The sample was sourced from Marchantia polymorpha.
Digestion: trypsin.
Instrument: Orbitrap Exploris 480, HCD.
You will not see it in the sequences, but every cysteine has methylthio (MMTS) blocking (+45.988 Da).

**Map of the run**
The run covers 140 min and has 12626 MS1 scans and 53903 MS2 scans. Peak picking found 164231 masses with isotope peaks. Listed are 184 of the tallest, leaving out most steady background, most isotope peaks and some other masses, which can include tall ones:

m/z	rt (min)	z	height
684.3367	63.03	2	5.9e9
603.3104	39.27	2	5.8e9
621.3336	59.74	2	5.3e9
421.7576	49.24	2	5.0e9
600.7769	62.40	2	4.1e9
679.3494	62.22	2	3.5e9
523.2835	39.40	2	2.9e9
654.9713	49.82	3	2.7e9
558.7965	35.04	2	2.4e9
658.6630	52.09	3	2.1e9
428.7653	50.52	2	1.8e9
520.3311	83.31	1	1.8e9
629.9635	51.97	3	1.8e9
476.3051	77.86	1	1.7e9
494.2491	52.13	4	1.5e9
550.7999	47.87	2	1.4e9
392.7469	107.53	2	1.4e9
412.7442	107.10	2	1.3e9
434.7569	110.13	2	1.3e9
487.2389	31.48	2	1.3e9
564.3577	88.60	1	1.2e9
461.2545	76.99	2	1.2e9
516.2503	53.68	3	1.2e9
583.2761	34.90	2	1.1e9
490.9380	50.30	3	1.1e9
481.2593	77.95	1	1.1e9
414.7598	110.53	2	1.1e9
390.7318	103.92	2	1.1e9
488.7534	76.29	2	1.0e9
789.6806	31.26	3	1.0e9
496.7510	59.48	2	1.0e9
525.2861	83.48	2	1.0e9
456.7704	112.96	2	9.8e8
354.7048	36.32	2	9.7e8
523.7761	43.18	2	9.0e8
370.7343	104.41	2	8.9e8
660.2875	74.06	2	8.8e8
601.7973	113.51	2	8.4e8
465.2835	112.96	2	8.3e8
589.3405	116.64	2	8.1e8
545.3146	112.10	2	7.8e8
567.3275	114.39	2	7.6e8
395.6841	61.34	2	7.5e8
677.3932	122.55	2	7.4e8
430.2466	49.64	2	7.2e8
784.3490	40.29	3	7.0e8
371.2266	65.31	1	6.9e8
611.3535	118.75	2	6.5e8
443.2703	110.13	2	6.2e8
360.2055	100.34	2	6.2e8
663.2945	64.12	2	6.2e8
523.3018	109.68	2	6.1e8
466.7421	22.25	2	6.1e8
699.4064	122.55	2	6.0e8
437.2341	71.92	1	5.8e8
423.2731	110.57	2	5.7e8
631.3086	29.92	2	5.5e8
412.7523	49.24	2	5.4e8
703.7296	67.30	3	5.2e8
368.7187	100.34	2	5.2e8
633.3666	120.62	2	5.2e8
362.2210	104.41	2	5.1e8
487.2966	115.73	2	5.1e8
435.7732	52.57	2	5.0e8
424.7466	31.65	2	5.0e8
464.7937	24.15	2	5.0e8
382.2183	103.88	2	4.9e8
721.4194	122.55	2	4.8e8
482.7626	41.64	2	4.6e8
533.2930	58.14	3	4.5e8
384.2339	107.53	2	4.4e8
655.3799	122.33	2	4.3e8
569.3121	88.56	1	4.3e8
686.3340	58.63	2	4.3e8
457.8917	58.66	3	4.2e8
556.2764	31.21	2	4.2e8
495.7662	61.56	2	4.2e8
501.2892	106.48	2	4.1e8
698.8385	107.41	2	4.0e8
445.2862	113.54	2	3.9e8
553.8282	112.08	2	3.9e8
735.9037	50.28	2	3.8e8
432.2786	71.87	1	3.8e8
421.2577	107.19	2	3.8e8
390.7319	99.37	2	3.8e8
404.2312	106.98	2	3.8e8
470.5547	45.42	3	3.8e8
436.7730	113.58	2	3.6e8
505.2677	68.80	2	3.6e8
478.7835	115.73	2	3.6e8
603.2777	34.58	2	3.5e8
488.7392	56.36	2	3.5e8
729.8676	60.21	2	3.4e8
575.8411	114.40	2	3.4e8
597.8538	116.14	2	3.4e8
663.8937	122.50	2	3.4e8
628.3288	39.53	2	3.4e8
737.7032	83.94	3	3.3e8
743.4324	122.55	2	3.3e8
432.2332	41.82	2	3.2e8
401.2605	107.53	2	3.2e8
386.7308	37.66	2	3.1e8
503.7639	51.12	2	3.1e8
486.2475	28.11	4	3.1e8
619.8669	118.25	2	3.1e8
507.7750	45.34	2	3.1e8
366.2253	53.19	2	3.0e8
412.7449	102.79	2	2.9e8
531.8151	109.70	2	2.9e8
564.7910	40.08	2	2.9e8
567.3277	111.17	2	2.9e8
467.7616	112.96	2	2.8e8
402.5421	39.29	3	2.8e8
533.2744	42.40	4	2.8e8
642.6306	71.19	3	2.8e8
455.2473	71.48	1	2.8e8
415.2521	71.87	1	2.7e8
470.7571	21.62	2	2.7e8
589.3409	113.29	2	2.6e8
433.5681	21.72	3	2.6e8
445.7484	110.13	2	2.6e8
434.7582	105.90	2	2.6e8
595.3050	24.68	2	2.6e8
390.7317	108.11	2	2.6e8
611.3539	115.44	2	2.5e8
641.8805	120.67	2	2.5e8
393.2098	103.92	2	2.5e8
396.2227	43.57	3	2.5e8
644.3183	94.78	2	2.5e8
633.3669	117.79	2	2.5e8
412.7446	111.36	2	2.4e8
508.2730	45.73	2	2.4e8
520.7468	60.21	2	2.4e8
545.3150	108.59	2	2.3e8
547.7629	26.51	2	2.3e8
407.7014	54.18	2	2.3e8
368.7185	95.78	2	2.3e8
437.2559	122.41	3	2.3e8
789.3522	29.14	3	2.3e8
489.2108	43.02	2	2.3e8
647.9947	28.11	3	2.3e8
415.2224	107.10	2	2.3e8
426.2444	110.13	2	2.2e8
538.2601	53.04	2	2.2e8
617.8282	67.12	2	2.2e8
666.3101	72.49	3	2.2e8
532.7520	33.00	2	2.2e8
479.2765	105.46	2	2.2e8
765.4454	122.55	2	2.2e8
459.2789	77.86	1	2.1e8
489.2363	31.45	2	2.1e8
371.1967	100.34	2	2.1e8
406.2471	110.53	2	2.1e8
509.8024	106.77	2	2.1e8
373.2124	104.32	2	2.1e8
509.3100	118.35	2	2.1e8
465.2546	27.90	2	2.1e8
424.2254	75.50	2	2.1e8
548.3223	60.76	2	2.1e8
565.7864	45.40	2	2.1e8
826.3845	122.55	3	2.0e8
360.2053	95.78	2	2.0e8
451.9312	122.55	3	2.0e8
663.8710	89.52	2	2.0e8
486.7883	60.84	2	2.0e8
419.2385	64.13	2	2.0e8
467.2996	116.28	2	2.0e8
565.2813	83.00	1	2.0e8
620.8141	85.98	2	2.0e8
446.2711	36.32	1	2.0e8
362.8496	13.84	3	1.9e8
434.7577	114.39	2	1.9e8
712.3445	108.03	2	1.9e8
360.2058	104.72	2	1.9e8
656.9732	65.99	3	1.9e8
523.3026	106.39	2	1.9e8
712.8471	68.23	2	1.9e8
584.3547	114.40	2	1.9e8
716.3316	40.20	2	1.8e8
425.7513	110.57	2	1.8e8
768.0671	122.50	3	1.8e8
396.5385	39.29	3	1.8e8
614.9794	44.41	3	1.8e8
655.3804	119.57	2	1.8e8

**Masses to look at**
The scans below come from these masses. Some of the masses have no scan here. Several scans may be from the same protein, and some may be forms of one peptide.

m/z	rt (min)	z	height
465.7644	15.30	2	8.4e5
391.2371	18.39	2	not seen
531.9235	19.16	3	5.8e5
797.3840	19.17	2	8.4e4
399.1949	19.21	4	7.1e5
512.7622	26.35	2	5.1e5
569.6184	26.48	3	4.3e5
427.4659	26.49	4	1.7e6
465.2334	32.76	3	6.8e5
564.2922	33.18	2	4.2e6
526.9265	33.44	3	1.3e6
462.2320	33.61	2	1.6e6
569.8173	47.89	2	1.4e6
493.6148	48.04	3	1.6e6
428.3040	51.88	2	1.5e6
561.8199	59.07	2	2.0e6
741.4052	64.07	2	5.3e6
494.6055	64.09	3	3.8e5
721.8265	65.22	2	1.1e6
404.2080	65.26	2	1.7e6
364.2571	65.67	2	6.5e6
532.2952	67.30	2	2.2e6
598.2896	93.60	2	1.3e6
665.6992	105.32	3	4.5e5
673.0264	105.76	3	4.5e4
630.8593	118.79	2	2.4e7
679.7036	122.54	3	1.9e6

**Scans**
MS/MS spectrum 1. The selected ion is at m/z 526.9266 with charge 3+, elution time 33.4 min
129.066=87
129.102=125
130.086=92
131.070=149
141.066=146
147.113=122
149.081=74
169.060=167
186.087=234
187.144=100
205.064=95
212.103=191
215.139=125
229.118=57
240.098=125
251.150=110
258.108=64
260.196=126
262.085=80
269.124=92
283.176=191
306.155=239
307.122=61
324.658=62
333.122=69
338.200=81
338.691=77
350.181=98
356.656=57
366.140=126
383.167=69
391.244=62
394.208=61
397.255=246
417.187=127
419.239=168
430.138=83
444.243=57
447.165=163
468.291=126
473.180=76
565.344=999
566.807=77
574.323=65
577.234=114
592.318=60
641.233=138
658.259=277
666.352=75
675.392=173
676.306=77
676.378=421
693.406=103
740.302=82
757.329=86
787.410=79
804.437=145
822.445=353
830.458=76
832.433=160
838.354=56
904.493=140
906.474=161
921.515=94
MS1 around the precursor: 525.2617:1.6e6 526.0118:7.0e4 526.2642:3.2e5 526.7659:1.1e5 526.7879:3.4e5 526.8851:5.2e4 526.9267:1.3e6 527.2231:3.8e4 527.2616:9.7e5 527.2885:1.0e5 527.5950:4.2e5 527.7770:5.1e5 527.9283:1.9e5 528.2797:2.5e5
Peptide: ANM(ox)GGPNVEQPAHLK
ID confidence: 99%
Fragment annotation:
129.102 y(1)-H2O
130.086 y(1)-NH3
147.113 y(1)
169.060 b(2)-NH3
186.087 b(2)
205.064 internal M(ox)G
212.103 internal PN
229.118 internal VE
240.098 internal EQ-H2O
251.150 internal HL
258.108 internal EQ
260.196 y(2)
262.085 internal NM(ox)
269.124 b(3)-CH4SO
283.176 y(5)²⁺
306.155 internal PAH
333.122 b(3)
338.691 y(6)-NH3²⁺
383.167 b(5)-CH4SO
397.255 y(3)
419.239 internal PAHL
430.138 b(5)-NH3
447.165 b(5)
468.291 y(4)
565.344 y(5)
566.807 y(10)²⁺
641.233 b(7)-NH3
658.259 b(7)
676.378 y(6)-NH3
693.406 y(6)
740.302 b(8)-NH3
757.329 b(8)
804.437 y(7)-H2O
822.445 y(7)
904.493 y(8)-NH3
921.515 y(8)

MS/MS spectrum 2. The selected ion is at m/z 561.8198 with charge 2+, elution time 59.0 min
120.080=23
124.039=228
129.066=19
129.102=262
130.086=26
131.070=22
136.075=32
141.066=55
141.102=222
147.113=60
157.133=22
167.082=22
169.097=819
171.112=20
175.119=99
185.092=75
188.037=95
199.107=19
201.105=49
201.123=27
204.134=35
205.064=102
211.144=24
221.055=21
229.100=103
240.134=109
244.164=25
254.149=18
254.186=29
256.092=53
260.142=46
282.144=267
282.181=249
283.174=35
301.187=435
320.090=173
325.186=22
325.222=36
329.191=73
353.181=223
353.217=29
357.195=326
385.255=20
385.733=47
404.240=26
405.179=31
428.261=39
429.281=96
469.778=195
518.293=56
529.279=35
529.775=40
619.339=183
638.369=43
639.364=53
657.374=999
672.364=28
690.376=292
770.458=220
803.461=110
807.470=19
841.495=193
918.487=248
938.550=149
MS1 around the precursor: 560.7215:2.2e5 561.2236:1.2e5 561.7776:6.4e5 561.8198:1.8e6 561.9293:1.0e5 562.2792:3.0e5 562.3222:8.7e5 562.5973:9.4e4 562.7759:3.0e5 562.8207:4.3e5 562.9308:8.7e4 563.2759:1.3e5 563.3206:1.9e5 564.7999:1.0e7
Peptide: (ac)-AAPALPMKPGK
ID confidence: 99%
Fragment annotation:
129.102 y(1)-H2O
130.086 y(1)-NH3
141.102 internal AP-CO
147.113 y(1)
167.082 b(2)-H2O
169.097 internal AP
185.092 b(2)
201.105 internal PM-CO
204.134 y(2)
211.144 internal LP
229.100 internal PM
240.134 internal APA
254.149 a(3)
260.142 internal MK
282.144 b(3)
282.181 internal PAL
283.174 y(3)-H2O
301.187 y(3)
325.186 a(4)
329.191 y(6)²⁺
353.181 b(4)
353.217 internal APAL
357.195 internal PMK
385.733 y(7)²⁺
429.281 y(4)
469.778 y(9)²⁺
638.369 internal PALPMK
657.374 y(6)
770.458 y(7)
841.495 y(8)
938.550 y(9)

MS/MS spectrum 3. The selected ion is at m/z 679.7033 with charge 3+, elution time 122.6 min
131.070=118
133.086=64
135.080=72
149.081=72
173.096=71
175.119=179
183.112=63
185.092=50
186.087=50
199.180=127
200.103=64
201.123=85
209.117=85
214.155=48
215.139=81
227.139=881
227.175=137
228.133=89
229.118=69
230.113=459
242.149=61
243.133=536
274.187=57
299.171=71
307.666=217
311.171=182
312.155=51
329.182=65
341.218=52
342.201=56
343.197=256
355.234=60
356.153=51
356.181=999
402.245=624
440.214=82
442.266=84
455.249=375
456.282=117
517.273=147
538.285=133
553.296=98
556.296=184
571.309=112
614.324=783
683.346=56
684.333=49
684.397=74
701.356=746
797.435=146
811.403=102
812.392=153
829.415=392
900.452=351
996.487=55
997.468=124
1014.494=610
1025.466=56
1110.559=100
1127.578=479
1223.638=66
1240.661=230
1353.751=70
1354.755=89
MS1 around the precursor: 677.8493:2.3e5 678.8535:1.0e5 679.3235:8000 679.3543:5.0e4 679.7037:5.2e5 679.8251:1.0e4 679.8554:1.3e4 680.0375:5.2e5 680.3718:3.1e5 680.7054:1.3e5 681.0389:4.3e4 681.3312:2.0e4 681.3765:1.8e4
Peptide: (ac)-ALEVTQILLNAQSPDGAVR
ID confidence: 99%
Fragment annotation:
175.119 y(1)
183.112 internal VT-H2O
185.092 internal SP
186.087 internal NA
199.180 internal IL-CO
200.103 internal AQ
201.123 internal VT
214.155 internal QI-CO
215.139 internal LE-CO
227.139 b(2)
227.175 internal IL
228.133 internal LN
229.118 internal EV
230.113 internal TQ
242.149 internal QI
243.133 internal LE
274.187 y(2)
299.171 internal LNA
307.666 y(6)²⁺
311.171 internal VTQ-H2O
329.182 internal VTQ
341.218 internal LLN
342.201 internal LEV
343.197 internal TQI
355.234 internal QIL
356.181 b(3)
402.245 y(4)
440.214 internal PDGAV
442.266 internal VTQI
455.249 b(4)
456.282 internal TQIL
517.273 y(5)
538.285 b(5)-H2O
556.296 b(5)
614.324 y(6)
683.346 y(7)-H2O
684.333 y(7)-NH3
701.356 y(7)
797.435 b(7)
811.403 y(8)-H2O
812.392 y(8)-NH3
829.415 y(8)
900.452 y(9)
996.487 y(10)-H2O
997.468 y(10)-NH3
1014.494 y(10)
1110.559 y(11)-NH3
1127.578 y(11)
1223.638 y(12)-NH3
1240.661 y(12)
1353.751 y(13)
1354.755 y(13)+i

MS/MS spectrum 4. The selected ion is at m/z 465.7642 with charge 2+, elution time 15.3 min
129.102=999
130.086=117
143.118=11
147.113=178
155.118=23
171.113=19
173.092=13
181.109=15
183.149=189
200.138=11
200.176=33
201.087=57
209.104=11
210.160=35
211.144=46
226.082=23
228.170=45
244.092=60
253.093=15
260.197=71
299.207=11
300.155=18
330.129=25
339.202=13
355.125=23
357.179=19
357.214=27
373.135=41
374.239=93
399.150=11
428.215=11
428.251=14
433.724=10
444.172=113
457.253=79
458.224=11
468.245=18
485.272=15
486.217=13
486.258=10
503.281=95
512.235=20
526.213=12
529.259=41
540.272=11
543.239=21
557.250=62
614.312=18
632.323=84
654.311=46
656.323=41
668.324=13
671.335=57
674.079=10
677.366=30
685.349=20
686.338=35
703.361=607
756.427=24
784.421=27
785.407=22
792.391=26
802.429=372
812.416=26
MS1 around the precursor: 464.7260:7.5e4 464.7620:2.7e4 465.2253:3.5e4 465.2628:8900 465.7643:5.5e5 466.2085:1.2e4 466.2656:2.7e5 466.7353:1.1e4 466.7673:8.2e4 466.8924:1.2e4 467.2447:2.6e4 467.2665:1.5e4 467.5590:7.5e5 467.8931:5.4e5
Peptide: KVAEENLK
ID confidence: 99%
Fragment annotation:
129.102 y(1)-H2O
130.086 y(1)-NH3
143.118 internal VA-CO
147.113 y(1)
171.113 internal VA
173.092 internal AE-CO
200.176 a(2)
201.087 internal AE
210.160 b(2)-H2O
211.144 b(2)-NH3
226.082 internal EN-H2O
228.170 b(2)
244.092 internal EN
260.197 y(2)
299.207 b(3)
300.155 internal VAE
330.129 internal AEE
355.125 internal EEN-H2O
357.179 internal ENL
357.214 y(3)-NH3
373.135 internal EEN
374.239 y(3)
428.251 b(4)
444.172 internal AEEN
457.253 prec-NH3²⁺
485.272 y(4)-H2O
486.217 internal EENL
486.258 y(4)-NH3
503.281 y(4)
614.312 y(5)-H2O
632.323 y(5)
654.311 b(6)-NH3
671.335 b(6)
685.349 y(6)-H2O
686.338 y(6)-NH3
703.361 y(6)
756.427 a(7)
784.421 b(7)
785.407 y(7)-NH3
802.429 y(7)

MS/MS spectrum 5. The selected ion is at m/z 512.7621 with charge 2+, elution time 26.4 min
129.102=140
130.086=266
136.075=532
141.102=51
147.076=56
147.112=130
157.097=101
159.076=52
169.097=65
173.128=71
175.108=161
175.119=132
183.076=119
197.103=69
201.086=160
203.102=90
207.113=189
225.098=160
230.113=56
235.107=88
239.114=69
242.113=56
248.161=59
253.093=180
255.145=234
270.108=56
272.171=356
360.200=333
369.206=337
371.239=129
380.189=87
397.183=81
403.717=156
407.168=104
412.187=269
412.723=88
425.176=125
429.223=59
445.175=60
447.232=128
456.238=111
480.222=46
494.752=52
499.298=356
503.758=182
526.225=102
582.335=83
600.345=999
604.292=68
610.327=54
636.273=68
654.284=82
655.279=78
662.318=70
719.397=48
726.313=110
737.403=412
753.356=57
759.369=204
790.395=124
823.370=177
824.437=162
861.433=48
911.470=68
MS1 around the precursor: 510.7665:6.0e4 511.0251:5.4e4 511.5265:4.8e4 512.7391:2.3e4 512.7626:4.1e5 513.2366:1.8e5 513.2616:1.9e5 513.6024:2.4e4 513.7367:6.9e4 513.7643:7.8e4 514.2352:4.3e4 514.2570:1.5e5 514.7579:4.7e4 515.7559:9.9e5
Peptide: (ac)-ASSHTQVPR
ID confidence: 99%
Fragment annotation:
175.119 y(1)
183.076 b(2)-H2O
197.103 internal SH-CO
201.086 b(2)
225.098 internal SH
230.113 internal TQ
239.114 internal HT
255.145 y(2)-NH3
270.108 b(3)-H2O
272.171 y(2)
360.200 y(6)-H2O²⁺
369.206 y(6)²⁺
371.239 y(3)
397.183 a(4)
403.717 y(7)-H2O²⁺
407.168 b(4)-H2O
412.723 y(7)²⁺
425.176 b(4)
447.232 y(8)-H2O²⁺
456.238 y(8)²⁺
499.298 y(4)
503.758 prec-H2O²⁺
526.225 b(5)
582.335 y(5)-H2O
600.345 y(5)
636.273 b(6)-H2O
654.284 b(6)
719.397 y(6)-H2O
737.403 y(6)
753.356 b(7)
824.437 y(7)
911.470 y(8)

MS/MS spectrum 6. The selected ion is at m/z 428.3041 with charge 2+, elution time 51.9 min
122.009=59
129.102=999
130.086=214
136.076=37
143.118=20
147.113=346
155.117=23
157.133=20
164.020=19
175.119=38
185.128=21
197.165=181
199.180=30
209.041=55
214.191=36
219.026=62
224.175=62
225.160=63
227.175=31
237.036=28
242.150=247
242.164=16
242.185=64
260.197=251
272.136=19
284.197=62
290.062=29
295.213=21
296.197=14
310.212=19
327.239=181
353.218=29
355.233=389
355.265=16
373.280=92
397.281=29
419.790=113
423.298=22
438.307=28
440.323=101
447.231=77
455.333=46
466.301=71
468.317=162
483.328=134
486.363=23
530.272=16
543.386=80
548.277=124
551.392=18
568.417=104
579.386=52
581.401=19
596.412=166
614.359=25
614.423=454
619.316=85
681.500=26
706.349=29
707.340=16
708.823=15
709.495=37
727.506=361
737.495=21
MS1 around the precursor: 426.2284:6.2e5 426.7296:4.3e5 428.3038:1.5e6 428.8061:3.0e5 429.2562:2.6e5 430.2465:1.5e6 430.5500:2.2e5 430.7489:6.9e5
Peptide: KLAGLILK
ID confidence: 99%
Fragment annotation:
129.102 y(1)-H2O
130.086 y(1)-NH3
147.113 y(1)
157.133 internal LA-CO
185.128 internal LA
199.180 internal LI-CO
214.191 a(2)
224.175 b(2)-H2O
225.160 b(2)-NH3
227.175 internal LI
242.150 internal LAG
242.185 b(2)
260.197 y(2)
284.197 internal GLI
295.213 b(3)-H2O
296.197 b(3)-NH3
353.218 b(4)-NH3
355.233 internal LAGL
373.280 y(3)
397.281 internal GLIL
419.790 prec-NH3²⁺
455.333 a(5)
466.301 b(5)-NH3
483.328 b(5)
486.363 y(4)
543.386 y(5)
568.417 a(6)
579.386 b(6)-NH3
596.412 b(6)
614.423 y(6)
681.500 a(7)
709.495 b(7)
727.506 y(7)

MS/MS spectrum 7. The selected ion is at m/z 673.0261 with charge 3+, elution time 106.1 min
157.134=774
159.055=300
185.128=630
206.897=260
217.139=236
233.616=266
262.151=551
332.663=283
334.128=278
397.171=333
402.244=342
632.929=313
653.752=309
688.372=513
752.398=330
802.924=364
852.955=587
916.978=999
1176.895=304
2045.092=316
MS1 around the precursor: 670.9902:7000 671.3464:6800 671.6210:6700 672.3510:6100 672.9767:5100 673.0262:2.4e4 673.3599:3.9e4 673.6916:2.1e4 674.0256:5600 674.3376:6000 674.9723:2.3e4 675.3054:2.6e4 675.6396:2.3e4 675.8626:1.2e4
Peptide: ALEVTQILLNAQSPDGAVR + a sodium ion in place of a proton (+21.982 Da) (site open)
ID confidence: 40%
Fragment annotation:
157.134 a(2)
185.128 b(2)
402.244 y(4)
688.372 y(13)²⁺
752.398 y(14)²⁺
802.924 y(15)²⁺
916.978 y(17)²⁺

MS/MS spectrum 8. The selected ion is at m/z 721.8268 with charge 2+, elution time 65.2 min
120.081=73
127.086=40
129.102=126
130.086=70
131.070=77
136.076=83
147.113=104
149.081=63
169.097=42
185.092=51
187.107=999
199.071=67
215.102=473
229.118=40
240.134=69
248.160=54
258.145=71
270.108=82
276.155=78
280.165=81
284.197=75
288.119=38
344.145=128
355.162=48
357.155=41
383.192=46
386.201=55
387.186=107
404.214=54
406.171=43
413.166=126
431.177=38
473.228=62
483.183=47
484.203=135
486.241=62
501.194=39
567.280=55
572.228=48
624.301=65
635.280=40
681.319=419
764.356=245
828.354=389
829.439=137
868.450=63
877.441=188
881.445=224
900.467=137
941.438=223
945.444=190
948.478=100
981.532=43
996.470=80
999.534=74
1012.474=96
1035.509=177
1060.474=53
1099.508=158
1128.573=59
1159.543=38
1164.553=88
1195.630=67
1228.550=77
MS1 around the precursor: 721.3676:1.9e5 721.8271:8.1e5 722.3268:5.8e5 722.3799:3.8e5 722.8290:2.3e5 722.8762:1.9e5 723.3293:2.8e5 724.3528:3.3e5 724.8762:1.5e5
Peptide: DVESAIM(ox)GGYQEK
ID confidence: 99%
Fragment annotation:
129.102 y(1)-H2O
130.086 y(1)-NH3
136.076 Y immonium
147.113 y(1)
187.107 a(2)
215.102 b(2)
229.118 internal VE
258.145 y(2)-H2O
270.108 internal ESA-H2O
276.155 y(2)
288.119 internal ESA
344.145 b(3)
386.201 y(3)-H2O
387.186 y(3)-NH3
404.214 y(3)
406.171 y(7)-NH3²⁺
413.166 b(4)-H2O
431.177 b(4)
484.203 b(5)-H2O
567.280 y(4)
624.301 y(5)
681.319 y(6)
764.356 y(7)-CH4SO
828.354 y(7)
877.441 y(8)-CH4SO
941.438 y(8)
948.478 y(9)-CH4SO
1012.474 y(9)
1035.509 y(10)-CH4SO
1099.508 y(10)
1164.553 y(11)-CH4SO
1228.550 y(11)

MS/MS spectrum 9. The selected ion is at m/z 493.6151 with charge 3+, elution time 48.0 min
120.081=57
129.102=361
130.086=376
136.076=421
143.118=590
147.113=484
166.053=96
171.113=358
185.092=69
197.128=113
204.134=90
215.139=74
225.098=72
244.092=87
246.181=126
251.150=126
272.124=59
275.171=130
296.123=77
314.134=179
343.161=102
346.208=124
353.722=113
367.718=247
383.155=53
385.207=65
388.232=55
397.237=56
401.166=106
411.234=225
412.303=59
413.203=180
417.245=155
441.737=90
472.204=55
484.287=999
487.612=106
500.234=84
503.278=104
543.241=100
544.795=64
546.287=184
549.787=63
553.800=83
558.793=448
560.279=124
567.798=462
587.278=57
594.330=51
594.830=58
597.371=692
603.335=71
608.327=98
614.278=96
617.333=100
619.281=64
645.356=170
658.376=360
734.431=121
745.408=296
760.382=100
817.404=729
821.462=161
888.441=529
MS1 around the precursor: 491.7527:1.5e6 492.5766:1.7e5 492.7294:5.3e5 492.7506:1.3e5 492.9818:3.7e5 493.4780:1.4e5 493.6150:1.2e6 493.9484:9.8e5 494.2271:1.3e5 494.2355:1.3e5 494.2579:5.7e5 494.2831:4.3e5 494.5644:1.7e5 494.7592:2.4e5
Peptide: RVIDLHSPSEVVK
ID confidence: 99%
Fragment annotation:
120.081 b(2)-NH3²⁺
129.102 y(1)-H2O
130.086 y(1)-NH3
147.113 y(1)
185.092 internal SP
225.098 internal HS
246.181 y(2)
251.150 internal LH
272.124 internal SPS
296.123 internal PSE-H2O
314.134 internal PSE
367.718 b(6)²⁺
401.166 internal SPSE
411.234 b(7)²⁺
413.203 internal PSEV
441.737 y(8)²⁺
484.287 b(4)
487.612 prec-H2O³⁺
503.278 b(9)²⁺
558.793 b(10)-H2O²⁺
567.798 b(10)²⁺
597.371 b(5)
603.335 y(11)-H2O²⁺
608.327 b(11)-H2O²⁺
617.333 b(11)²⁺
658.376 y(6)
734.431 b(6)
745.408 y(7)
821.462 b(7)

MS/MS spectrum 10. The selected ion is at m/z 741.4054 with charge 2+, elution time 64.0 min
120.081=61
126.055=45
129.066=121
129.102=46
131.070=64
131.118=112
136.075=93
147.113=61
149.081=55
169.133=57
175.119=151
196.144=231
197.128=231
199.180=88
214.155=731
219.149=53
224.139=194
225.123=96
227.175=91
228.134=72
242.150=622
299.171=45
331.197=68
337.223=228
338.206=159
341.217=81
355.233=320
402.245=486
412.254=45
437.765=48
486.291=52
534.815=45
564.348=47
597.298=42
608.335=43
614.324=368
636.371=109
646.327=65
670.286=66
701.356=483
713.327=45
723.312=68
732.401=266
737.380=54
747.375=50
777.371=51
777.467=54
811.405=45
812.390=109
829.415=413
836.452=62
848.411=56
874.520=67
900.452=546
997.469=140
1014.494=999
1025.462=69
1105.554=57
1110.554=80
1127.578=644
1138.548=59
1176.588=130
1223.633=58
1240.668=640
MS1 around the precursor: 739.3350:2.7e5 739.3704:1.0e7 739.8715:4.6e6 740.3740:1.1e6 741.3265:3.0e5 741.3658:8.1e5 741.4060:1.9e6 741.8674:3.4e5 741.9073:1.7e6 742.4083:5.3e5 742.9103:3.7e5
Against scan 3, this peptide measures about 555.29 Da lighter. Recurring here: that scan's y(4), y(6), y(7), y(8), y(9), y(10), y(11) and y(12). Shifted by that mass: scan 3's b(7) to 242.150 (b(2) here).
Peptide: QILLNAQSPDGAVR
ID confidence: 99%
Fragment annotation:
129.066 internal GA
175.119 y(1)
199.180 internal IL-CO
214.155 a(2)
224.139 b(2)-H2O
225.123 b(2)-NH3
227.175 internal IL
228.134 internal LN
242.150 b(2)
299.171 internal LNA
337.223 b(3)-H2O
338.206 b(3)-NH3
341.217 internal LLN
355.233 b(3)
402.245 y(4)
412.254 internal LLNA
564.348 b(5)-H2O
597.298 y(6)-NH3
614.324 y(6)
636.371 b(6)-NH3
701.356 y(7)
732.401 prec-H2O²⁺
811.405 y(8)-H2O
812.390 y(8)-NH3
829.415 y(8)
900.452 y(9)
997.469 y(10)-NH3
1014.494 y(10)
1110.554 y(11)-NH3
1127.578 y(11)
1223.633 y(12)-NH3
1240.668 y(12)

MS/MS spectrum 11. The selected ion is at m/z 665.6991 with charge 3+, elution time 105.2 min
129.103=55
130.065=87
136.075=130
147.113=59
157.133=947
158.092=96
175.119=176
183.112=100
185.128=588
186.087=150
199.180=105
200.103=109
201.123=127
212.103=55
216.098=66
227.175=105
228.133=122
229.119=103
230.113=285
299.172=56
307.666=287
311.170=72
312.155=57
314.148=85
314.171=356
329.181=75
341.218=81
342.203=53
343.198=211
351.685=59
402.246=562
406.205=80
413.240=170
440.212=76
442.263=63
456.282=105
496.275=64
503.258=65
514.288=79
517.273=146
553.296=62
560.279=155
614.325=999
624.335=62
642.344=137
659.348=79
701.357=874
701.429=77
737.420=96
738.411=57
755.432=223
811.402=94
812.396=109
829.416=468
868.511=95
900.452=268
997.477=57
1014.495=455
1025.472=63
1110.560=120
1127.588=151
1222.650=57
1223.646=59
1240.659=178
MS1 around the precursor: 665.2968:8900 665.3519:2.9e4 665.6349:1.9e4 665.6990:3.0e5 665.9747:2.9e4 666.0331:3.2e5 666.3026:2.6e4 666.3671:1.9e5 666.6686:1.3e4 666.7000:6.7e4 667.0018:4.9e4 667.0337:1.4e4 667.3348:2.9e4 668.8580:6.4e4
Against scan 3, the neutral mass is about 42.01 Da lighter. Recurring here: scan 3's y(6), y(6)²⁺, y(7), y(8), y(9), y(10), y(11) and y(12). Shifted by that mass: that scan's b(2) to 185.128, b(3) to 314.171, b(4) to 413.240, b(5) to 514.288, b(7) to 755.432.
Peptide: ALEVTQILLNAQSPDGAVR
ID confidence: 99%
Fragment annotation:
157.133 a(2)
158.092 y(1)-NH3
175.119 y(1)
183.112 internal VT-H2O
185.128 b(2)
186.087 internal NA
199.180 internal IL-CO
200.103 internal AQ
201.123 internal VT
212.103 internal TQ-H2O
216.098 internal QS
227.175 internal IL
228.133 internal LN
229.119 internal EV
230.113 internal TQ
299.172 internal LNA
307.666 y(6)²⁺
311.170 internal VTQ-H2O
314.148 internal NAQ
314.171 b(3)
329.181 internal VTQ
341.218 internal LLN
342.203 internal LEV
343.198 internal TQI
402.246 y(4)
406.205 y(8)-H2O²⁺
413.240 b(4)
440.212 internal PDGAV
442.263 internal VTQI
456.282 internal TQIL
496.275 b(5)-H2O
514.288 b(5)
517.273 y(5)
614.325 y(6)
624.335 b(6)-H2O
642.344 b(6)
701.357 y(7)
737.420 b(7)-H2O
755.432 b(7)
811.402 y(8)-H2O
812.396 y(8)-NH3
829.416 y(8)
868.511 b(8)
900.452 y(9)
997.477 y(10)-NH3
1014.495 y(10)
1110.560 y(11)-NH3
1127.588 y(11)
1222.650 y(12)-H2O
1223.646 y(12)-NH3
1240.659 y(12)

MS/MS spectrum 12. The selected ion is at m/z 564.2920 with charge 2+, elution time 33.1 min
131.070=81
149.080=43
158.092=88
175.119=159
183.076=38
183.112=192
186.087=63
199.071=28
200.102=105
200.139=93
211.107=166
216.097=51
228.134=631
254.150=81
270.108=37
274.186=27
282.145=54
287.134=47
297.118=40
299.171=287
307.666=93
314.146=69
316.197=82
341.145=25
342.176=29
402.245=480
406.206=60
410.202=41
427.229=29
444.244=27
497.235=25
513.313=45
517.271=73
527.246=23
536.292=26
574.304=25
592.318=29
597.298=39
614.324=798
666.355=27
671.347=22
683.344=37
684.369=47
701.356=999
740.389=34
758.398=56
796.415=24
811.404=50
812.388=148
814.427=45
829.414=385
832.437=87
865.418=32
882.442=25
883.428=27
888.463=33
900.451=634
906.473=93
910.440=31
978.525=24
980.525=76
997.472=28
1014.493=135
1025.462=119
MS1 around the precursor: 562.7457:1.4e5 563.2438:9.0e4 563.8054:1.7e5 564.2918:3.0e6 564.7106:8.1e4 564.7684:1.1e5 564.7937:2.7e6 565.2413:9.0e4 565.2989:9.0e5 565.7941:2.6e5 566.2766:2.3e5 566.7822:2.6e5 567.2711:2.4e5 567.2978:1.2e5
Compared with scan 10, this peptide measures about 354.23 Da lighter. Recurring here: that scan's y(1), y(4), y(6), y(7), y(8), y(9) and y(10).
Peptide: LNAQSPDGAVR
ID confidence: 99%
Fragment annotation:
158.092 y(1)-NH3
175.119 y(1)
186.087 internal NA
200.102 internal AQ
200.139 a(2)
211.107 b(2)-NH3
216.097 internal QS
228.134 b(2)
270.108 internal PDG
274.186 y(2)
282.145 b(3)-NH3
287.134 internal AQS
299.171 b(3)
307.666 y(6)²⁺
314.146 internal NAQ
341.145 internal PDGA
342.176 y(7)-H2O²⁺
402.245 y(4)
406.206 y(8)-H2O²⁺
410.202 b(4)-NH3
427.229 b(4)
497.235 b(5)-NH3
517.271 y(5)
597.298 y(6)-NH3
614.324 y(6)
683.344 y(7)-H2O
701.356 y(7)
811.404 y(8)-H2O
812.388 y(8)-NH3
829.414 y(8)
882.442 y(9)-H2O
883.428 y(9)-NH3
900.451 y(9)
997.472 y(10)-NH3
1014.493 y(10)

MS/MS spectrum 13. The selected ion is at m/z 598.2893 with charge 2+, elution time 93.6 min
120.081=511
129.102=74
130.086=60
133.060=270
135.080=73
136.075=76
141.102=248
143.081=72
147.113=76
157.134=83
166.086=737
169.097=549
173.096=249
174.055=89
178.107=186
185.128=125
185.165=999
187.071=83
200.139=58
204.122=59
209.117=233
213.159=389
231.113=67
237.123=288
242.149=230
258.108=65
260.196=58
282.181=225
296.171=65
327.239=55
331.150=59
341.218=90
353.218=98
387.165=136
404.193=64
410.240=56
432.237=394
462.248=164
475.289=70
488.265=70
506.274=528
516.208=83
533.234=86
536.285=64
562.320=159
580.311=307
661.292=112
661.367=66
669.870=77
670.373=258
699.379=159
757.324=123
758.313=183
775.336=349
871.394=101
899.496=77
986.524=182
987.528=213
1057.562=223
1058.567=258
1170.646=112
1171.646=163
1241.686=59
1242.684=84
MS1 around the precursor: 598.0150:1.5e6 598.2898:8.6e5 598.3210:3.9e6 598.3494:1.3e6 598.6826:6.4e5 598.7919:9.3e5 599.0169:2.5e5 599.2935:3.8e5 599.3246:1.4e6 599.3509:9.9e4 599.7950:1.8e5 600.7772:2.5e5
Peptide: QFQEQNLAAF
ID confidence: 99%
Fragment annotation:
120.081 F immonium
166.086 y(1)
237.123 y(2)
387.165 b(3)-NH3
404.193 b(3)
516.208 b(4)-NH3
533.234 b(4)
661.292 b(5)
757.324 b(6)-H2O
758.313 b(6)-NH3
775.336 b(6)
871.394 b(7)-NH3

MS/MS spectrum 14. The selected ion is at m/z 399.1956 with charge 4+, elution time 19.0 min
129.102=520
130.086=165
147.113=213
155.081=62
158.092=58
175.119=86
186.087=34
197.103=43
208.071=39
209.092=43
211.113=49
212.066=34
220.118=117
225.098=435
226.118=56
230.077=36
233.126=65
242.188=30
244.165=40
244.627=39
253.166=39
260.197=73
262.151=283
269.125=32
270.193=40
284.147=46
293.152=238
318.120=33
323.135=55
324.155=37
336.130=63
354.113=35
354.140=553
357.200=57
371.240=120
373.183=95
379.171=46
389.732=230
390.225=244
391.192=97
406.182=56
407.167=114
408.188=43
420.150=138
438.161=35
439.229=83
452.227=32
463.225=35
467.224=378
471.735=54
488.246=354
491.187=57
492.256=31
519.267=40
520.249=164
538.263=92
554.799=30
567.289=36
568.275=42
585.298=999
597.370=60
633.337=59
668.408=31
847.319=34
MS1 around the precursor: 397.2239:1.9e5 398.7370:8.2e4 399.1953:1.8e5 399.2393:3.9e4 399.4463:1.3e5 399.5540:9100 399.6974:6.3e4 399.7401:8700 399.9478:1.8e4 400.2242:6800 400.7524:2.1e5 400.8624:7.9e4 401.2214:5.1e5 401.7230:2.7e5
Peptide: SHELANNDKPPESR
ID confidence: 99%
Fragment annotation:
158.092 y(1)-NH3
175.119 y(1)
186.087 internal AN
197.103 a(2)
225.098 b(2)
230.077 internal ND
244.627 y(4)²⁺
262.151 y(2)
284.147 y(5)-H2O²⁺
293.152 y(5)²⁺
324.155 internal PPE
336.130 b(3)-H2O
354.140 b(3)
357.200 y(6)²⁺
373.183 y(3)-H2O
391.192 y(3)
439.229 a(4)
463.225 y(8)-NH3²⁺
467.224 b(4)
471.735 y(8)²⁺
488.246 y(4)
520.249 b(5)-H2O
538.263 b(5)
567.289 y(5)-H2O
568.275 y(5)-NH3
585.298 y(5)

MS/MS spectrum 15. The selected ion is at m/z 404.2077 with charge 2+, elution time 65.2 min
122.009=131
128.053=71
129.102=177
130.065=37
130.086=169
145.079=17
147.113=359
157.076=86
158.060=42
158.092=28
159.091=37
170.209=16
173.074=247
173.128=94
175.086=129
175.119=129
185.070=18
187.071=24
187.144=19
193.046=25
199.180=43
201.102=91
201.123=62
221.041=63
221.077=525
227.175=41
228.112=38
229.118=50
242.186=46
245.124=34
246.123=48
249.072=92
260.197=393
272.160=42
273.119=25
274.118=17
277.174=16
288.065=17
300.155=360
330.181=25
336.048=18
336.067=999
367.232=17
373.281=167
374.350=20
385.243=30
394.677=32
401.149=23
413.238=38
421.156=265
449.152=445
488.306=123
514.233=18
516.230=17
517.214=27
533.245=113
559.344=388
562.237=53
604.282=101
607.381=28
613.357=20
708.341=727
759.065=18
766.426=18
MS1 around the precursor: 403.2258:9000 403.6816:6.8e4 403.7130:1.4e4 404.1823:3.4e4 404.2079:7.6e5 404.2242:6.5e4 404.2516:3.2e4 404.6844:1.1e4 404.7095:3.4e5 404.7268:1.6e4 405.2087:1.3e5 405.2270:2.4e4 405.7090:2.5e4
Peptide: VCADLIK
ID confidence: 99%
Fragment annotation:
129.102 y(1)-H2O
130.086 y(1)-NH3
147.113 y(1)
221.077 a(2)
242.186 y(2)-H2O
249.072 b(2)
260.197 y(2)
300.155 internal ADL
336.067 internal CAD
373.281 y(3)
413.238 internal ADLI
449.152 internal CADL
488.306 y(4)
559.344 y(5)
708.341 y(6)

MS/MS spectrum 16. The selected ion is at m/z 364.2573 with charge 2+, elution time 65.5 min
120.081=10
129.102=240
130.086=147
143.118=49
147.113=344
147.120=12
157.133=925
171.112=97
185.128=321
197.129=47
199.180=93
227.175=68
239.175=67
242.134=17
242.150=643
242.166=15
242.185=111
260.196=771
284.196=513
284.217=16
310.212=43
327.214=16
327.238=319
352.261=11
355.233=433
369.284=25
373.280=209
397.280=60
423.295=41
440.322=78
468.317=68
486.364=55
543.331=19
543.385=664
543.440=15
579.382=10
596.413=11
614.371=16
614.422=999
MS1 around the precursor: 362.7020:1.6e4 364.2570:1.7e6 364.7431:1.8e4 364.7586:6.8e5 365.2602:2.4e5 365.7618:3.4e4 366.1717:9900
Relative to scan 6, this peptide measures about 128.09 Da lighter. Recurring here: that scan's y(1), y(2), y(3), y(4), y(5) and y(6). Moved by the same mass: that scan's b(5) to 355.233 (b(4) here), b(6) to 468.317 (b(5) here).
Peptide: LAGLILK
ID confidence: 95%
Fragment annotation:
129.102 y(1)-H2O
130.086 y(1)-NH3
143.118 internal GL-CO
147.113 y(1)
157.133 a(2)
171.112 internal GL
185.128 b(2)
199.180 internal LI-CO
227.175 internal LI
242.150 b(3)
242.185 y(2)-H2O
260.196 y(2)
284.196 internal GLI
327.238 a(4)
355.233 b(4)
373.280 y(3)
397.280 internal GLIL
440.322 a(5)
468.317 b(5)
486.364 y(4)
543.385 y(5)
614.422 y(6)

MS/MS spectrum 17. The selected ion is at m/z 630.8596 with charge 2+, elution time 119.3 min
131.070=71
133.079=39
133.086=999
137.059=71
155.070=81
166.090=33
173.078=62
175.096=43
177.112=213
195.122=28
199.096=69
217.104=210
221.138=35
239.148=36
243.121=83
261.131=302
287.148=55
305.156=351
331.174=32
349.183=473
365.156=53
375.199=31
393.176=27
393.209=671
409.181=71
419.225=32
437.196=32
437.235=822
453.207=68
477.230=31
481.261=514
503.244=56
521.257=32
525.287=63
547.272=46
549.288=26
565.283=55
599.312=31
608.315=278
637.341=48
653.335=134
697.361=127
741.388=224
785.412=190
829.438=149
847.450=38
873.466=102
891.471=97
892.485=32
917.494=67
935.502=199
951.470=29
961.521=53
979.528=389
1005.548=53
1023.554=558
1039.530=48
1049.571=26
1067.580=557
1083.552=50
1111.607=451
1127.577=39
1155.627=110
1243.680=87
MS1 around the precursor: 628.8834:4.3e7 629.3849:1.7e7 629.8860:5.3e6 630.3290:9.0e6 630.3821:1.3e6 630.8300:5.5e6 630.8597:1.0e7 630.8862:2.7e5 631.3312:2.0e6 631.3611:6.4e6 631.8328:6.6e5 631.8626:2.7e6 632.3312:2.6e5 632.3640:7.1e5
Peptide: unassigned

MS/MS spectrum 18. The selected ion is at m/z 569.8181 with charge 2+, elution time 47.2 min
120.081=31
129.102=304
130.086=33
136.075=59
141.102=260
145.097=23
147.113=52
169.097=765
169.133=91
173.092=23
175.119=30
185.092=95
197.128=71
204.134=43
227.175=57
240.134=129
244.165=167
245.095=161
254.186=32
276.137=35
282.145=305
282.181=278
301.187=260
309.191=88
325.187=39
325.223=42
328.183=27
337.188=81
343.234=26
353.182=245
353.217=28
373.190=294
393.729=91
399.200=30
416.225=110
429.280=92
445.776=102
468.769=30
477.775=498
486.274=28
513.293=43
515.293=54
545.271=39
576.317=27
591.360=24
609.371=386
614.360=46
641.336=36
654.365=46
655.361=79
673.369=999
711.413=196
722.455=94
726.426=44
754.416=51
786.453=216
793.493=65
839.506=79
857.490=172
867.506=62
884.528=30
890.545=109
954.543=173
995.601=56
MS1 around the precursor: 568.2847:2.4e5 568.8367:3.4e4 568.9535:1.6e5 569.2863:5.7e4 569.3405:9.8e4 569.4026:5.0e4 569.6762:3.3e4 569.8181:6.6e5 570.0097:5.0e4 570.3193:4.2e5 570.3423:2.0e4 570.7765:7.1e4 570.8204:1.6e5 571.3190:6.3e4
Compared with scan 2, this peptide measures about 16.00 Da heavier. Recurring here: that scan's b(2), b(3), b(4), y(1), y(2), y(3) and y(4). Moved by the same mass, divided by the ion's charge: scan 2's y(6) to 673.369, y(6)²⁺ to 337.188, y(7) to 786.453, y(7)²⁺ to 393.729, y(8) to 857.490.
Peptide: (ac)-AAPALPM(ox)KPGK
ID confidence: 99%
Fragment annotation:
129.102 y(1)-H2O
130.086 y(1)-NH3
141.102 internal AP-CO
147.113 y(1)
169.097 internal AP
185.092 b(2)
204.134 y(2)
240.134 internal APA
245.095 internal PM(ox)
276.137 internal M(ox)K
282.145 b(3)
282.181 internal PAL
301.187 y(3)
325.187 a(4)
337.188 y(6)²⁺
353.182 b(4)
353.217 internal APAL
373.190 internal PM(ox)K
393.729 y(7)²⁺
429.280 y(4)
445.776 y(9)-CH4SO²⁺
477.775 y(9)²⁺
486.274 internal LPM(ox)K
513.293 y(10)²⁺
576.317 y(5)
609.371 y(6)-CH4SO
654.365 internal PALPM(ox)K
673.369 y(6)
722.455 y(7)-CH4SO
786.453 y(7)
793.493 y(8)-CH4SO
857.490 y(8)
890.545 y(9)-CH4SO
954.543 y(9)

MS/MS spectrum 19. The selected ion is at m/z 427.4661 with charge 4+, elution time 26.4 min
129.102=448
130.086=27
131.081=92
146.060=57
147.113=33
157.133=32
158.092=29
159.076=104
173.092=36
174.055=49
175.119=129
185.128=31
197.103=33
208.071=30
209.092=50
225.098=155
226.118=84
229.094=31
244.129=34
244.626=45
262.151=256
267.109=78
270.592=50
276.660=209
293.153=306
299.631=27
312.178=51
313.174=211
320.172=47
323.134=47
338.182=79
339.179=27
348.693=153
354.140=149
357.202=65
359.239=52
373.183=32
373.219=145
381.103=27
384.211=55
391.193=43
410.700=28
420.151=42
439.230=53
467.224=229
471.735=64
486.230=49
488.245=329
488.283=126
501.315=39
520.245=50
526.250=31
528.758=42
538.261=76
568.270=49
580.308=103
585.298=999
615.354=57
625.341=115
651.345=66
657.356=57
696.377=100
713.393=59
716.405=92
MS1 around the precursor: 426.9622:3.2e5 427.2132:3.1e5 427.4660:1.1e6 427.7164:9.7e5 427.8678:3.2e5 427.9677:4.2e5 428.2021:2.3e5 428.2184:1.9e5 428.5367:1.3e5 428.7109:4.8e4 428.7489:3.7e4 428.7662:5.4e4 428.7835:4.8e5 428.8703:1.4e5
Against scan 14, this peptide measures about 113.08 Da heavier. The peaks in common include that scan's y(2), y(3), y(4), y(4)²⁺, y(5), y(5)²⁺, y(6)²⁺ and y(8)²⁺. Shifted by that mass: scan 14's b(2) to 338.182 (b(3) here), b(3) to 467.224 (b(4) here), b(4) to 580.308 (b(5) here), b(5) to 651.345 (b(6) here).
Peptide: LSHELANNDKPPESR
ID confidence: 99%
Fragment annotation:
157.133 internal LA-CO
158.092 y(1)-NH3
175.119 y(1)
185.128 internal LA
197.103 internal SH-CO
225.098 internal SH
229.094 internal NN
244.129 internal DK
244.626 y(4)²⁺
262.151 y(2)
267.109 internal HE
293.153 y(5)²⁺
320.172 b(3)-H2O
338.182 b(3)
354.140 internal SHE
357.202 y(6)²⁺
373.183 y(3)-H2O
391.193 y(3)
439.230 a(4)
467.224 b(4)
471.735 y(8)²⁺
488.245 y(4)
520.245 y(9)-NH3²⁺
528.758 y(9)²⁺
568.270 y(5)-NH3
580.308 b(5)
585.298 y(5)
651.345 b(6)
713.393 y(6)

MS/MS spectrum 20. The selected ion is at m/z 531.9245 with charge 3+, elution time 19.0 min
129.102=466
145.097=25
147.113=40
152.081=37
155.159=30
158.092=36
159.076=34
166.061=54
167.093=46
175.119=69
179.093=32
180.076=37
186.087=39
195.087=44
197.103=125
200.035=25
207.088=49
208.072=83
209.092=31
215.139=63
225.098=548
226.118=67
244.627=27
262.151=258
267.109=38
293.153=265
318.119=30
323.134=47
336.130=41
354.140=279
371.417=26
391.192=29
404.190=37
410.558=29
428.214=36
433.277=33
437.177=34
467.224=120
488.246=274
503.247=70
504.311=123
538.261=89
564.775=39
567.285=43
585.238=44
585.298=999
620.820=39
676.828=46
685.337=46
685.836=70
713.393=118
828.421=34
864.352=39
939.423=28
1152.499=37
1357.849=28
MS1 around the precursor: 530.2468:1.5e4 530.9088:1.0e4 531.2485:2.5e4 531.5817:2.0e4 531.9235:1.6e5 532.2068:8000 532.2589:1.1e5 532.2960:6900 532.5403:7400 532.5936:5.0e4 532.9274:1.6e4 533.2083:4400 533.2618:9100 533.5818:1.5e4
The same neutral mass as scan 14, in a different charge state and at about the same time. Recurring here: scan 14's b(5), y(1), y(2), y(3), y(4), y(4)²⁺, y(5) and y(5)²⁺.
Peptide: SHELANNDKPPESR
ID confidence: 99%
Fragment annotation:
158.092 y(1)-NH3
175.119 y(1)
186.087 internal AN
197.103 a(2)
207.088 b(2)-H2O
225.098 b(2)
244.627 y(4)²⁺
262.151 y(2)
267.109 internal HE
293.153 y(5)²⁺
336.130 b(3)-H2O
354.140 b(3)
391.192 y(3)
428.214 internal ELAN
467.224 b(4)
488.246 y(4)
538.261 b(5)
567.285 y(5)-H2O
585.298 y(5)
620.820 y(11)²⁺
676.828 y(12)-NH3²⁺
685.337 y(12)²⁺
685.836 y(12)²⁺+i
713.393 y(6)
828.421 y(7)
864.352 b(8)-NH3

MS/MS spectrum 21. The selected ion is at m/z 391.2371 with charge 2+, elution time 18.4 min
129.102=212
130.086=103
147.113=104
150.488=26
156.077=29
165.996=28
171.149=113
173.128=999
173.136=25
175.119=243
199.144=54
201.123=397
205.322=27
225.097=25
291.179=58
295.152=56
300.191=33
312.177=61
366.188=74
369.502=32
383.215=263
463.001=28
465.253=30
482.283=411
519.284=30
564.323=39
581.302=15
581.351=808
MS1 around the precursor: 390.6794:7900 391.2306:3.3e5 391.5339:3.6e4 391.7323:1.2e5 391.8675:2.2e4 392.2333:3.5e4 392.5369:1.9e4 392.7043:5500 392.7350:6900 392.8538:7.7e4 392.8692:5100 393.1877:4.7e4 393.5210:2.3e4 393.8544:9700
Peptide: ISVAVHR
ID confidence: 80%
Alternative assignments: ISVVAHR, 5%
Fragment annotation under the best match:
173.128 a(2)
175.119 y(1)
201.123 b(2)
291.179 y(5)²⁺
295.152 y(2)-NH3
300.191 b(3)
312.177 y(2)
465.253 y(4)-NH3
482.283 y(4)
564.323 y(5)-NH3
581.351 y(5)

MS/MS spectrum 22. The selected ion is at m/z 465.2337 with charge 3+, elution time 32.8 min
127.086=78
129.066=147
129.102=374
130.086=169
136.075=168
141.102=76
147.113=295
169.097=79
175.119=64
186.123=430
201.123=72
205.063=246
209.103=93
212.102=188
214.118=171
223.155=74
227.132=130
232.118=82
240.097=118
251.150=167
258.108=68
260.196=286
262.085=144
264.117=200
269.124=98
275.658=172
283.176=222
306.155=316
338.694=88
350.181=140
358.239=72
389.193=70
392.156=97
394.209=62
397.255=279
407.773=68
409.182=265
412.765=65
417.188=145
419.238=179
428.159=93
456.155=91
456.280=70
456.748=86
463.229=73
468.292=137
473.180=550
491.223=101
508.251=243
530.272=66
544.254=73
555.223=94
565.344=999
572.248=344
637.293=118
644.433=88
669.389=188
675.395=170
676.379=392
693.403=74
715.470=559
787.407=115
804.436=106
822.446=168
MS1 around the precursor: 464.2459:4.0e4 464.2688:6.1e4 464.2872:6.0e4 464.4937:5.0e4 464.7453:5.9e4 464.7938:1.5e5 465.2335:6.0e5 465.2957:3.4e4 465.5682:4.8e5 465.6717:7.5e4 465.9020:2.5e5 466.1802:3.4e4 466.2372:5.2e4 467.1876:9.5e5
Compared with scan 1, this peptide measures about 185.08 Da lighter. The peaks in common include that scan's y(1), y(2), y(3), y(4), y(5), y(5)²⁺, y(6) and y(7). Moved by the same mass: scan 1's b(5) to 262.085 (b(3) here), b(7) to 473.180 (b(5) here), b(8) to 572.248 (b(6) here).
Peptide: M(ox)GGPNVEQPAHLK
ID confidence: 99%
Fragment annotation:
129.102 y(1)-H2O
130.086 y(1)-NH3
141.102 internal PA-CO
147.113 y(1)
169.097 internal PA
186.123 internal NV-CO
205.063 b(2)
209.103 internal AH
212.102 internal PN
214.118 internal NV
223.155 internal HL-CO
240.097 internal EQ-H2O
251.150 internal HL
258.108 internal EQ
260.196 y(2)
262.085 b(3)
269.124 internal GPN
283.176 y(5)²⁺
306.155 internal PAH
338.694 y(6)-NH3²⁺
397.255 y(3)
409.182 b(5)-CH4SO
419.238 internal PAHL
456.155 b(5)-NH3
468.292 y(4)
473.180 b(5)
508.251 b(6)-CH4SO
544.254 a(6)
555.223 b(6)-NH3
565.344 y(5)
572.248 b(6)
637.293 b(7)-CH4SO
676.379 y(6)-NH3
693.403 y(6)
804.436 y(7)-H2O
822.446 y(7)

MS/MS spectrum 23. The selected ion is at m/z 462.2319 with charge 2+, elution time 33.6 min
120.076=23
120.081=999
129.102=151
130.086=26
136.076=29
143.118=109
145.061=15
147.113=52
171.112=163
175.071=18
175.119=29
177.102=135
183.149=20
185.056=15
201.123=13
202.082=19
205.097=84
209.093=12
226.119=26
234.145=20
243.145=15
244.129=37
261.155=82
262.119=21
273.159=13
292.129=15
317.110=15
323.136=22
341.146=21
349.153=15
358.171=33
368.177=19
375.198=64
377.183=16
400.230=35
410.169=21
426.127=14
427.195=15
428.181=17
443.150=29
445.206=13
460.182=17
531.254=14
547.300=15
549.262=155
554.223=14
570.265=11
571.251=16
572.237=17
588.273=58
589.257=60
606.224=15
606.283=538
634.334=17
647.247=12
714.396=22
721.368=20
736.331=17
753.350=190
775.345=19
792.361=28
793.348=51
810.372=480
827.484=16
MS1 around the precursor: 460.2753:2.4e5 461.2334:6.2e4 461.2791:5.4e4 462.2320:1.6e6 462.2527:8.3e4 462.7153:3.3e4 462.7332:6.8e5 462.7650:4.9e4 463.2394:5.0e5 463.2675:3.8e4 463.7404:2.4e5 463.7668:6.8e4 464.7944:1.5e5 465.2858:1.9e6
Peptide: LGFGSSNNK
ID confidence: 99%
Fragment annotation:
120.081 F immonium
129.102 y(1)-H2O
130.086 y(1)-NH3
143.118 a(2)
145.061 internal GS
147.113 y(1)
171.112 b(2)
175.071 internal SS
177.102 internal GF-CO
202.082 internal SN
205.097 internal GF
243.145 y(2)-H2O
244.129 y(2)-NH3
261.155 y(2)
262.119 internal GFG
292.129 internal FGS
358.171 y(3)-NH3
368.177 y(7)-H2O²⁺
375.198 b(4)
377.183 y(7)²⁺
445.206 y(4)-NH3
531.254 b(6)-H2O
549.262 b(6)
588.273 y(6)-H2O
589.257 y(6)-NH3
606.283 y(6)
736.331 y(7)-NH3
753.350 y(7)
792.361 y(8)-H2O
793.348 y(8)-NH3
810.372 y(8)

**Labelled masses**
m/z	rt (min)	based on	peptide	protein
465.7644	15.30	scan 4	KVAEENLK	Importin N-terminal domain-containing protein (A0A176VSM4)
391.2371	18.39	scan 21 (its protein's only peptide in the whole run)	ISVAVHR (uncertain)	Erythroid differentiation-related factor 1 (A0A176VN71), if the peptide is right (rests on one peptide)
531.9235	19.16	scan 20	SHELANNDKPPESR	Importin N-terminal domain-containing protein (A0A176VSM4)
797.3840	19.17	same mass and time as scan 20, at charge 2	SHELANNDKPPESR	Importin N-terminal domain-containing protein (A0A176VSM4)
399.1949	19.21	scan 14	SHELANNDKPPESR	Importin N-terminal domain-containing protein (A0A176VSM4)
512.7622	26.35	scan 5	(ac)-ASSHTQVPR	Tetratricopeptide repeat-containing protein (A0AAF6BQS7)
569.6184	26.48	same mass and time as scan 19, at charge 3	LSHELANNDKPPESR	Importin N-terminal domain-containing protein (A0A176VSM4)
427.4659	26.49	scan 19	LSHELANNDKPPESR	Importin N-terminal domain-containing protein (A0A176VSM4)
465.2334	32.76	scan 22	M(ox)GGPNVEQPAHLK	Importin N-terminal domain-containing protein (A0A176VSM4)
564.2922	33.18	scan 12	LNAQSPDGAVR	Importin N-terminal domain-containing protein (A0A176VSM4)
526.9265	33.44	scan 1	ANM(ox)GGPNVEQPAHLK	Importin N-terminal domain-containing protein (A0A176VSM4)
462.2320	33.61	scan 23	LGFGSSNNK	peptide-methionine (S)-S-oxide reductase (A0A176WK50)
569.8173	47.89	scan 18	(ac)-AAPALPM(ox)KPGK	Small ribosomal subunit protein uS10 domain-containing protein (A0A176W3L7)
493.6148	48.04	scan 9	RVIDLHSPSEVVK	Small ribosomal subunit protein uS10 domain-containing protein (A0A176W3L7)
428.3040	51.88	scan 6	KLAGLILK	Importin N-terminal domain-containing protein (A0A176VSM4)
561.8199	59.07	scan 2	(ac)-AAPALPMKPGK	Small ribosomal subunit protein uS10 domain-containing protein (A0A176W3L7)
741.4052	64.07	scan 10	QILLNAQSPDGAVR	Importin N-terminal domain-containing protein (A0A176VSM4)
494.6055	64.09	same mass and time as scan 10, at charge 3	QILLNAQSPDGAVR	Importin N-terminal domain-containing protein (A0A176VSM4)
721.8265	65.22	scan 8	DVESAIM(ox)GGYQEK	H(+)-exporting diphosphatase (A0A176WSG5)
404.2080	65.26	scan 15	VCADLIK	Small ribosomal subunit protein uS10 domain-containing protein (A0A176W3L7)
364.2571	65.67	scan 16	LAGLILK	Importin N-terminal domain-containing protein (A0A176VSM4) (or a close relative)
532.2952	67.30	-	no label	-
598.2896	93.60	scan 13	QFQEQNLAAF	Importin N-terminal domain-containing protein (A0A176VSM4)
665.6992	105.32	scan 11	ALEVTQILLNAQSPDGAVR	Importin N-terminal domain-containing protein (A0A176VSM4)
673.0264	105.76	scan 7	ALEVTQILLNAQSPDGAVR plus a sodium ion in place of a proton (+21.982 Da), site not determined (only a guess)	Importin N-terminal domain-containing protein (A0A176VSM4), if the peptide is right
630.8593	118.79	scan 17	probably an ethoxylated polymer, in a series with steps of C2H4O	-
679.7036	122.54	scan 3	(ac)-ALEVTQILLNAQSPDGAVR	Importin N-terminal domain-containing protein (A0A176VSM4)

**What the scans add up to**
- Scans 1, 3, 4, 6, 10, 11, 12, 13, 14, 16, 19, 20 and 22: 11 peptides of Importin N-terminal domain-containing protein (AXG93_369s1380, A0A176VSM4). These scans cover residues 2-38, 42-64 and 138-152 of its 874 residues. 1 of the peptides could also come from a close relative. Scan 7 may belong here too.
- Scans 2, 9, 15 and 18: 3 peptides of Small ribosomal subunit protein uS10 domain-containing protein (AXG93_4009s1220, A0A176W3L7). These scans cover residues 2-12, 40-46 and 92-104 of its 126 residues.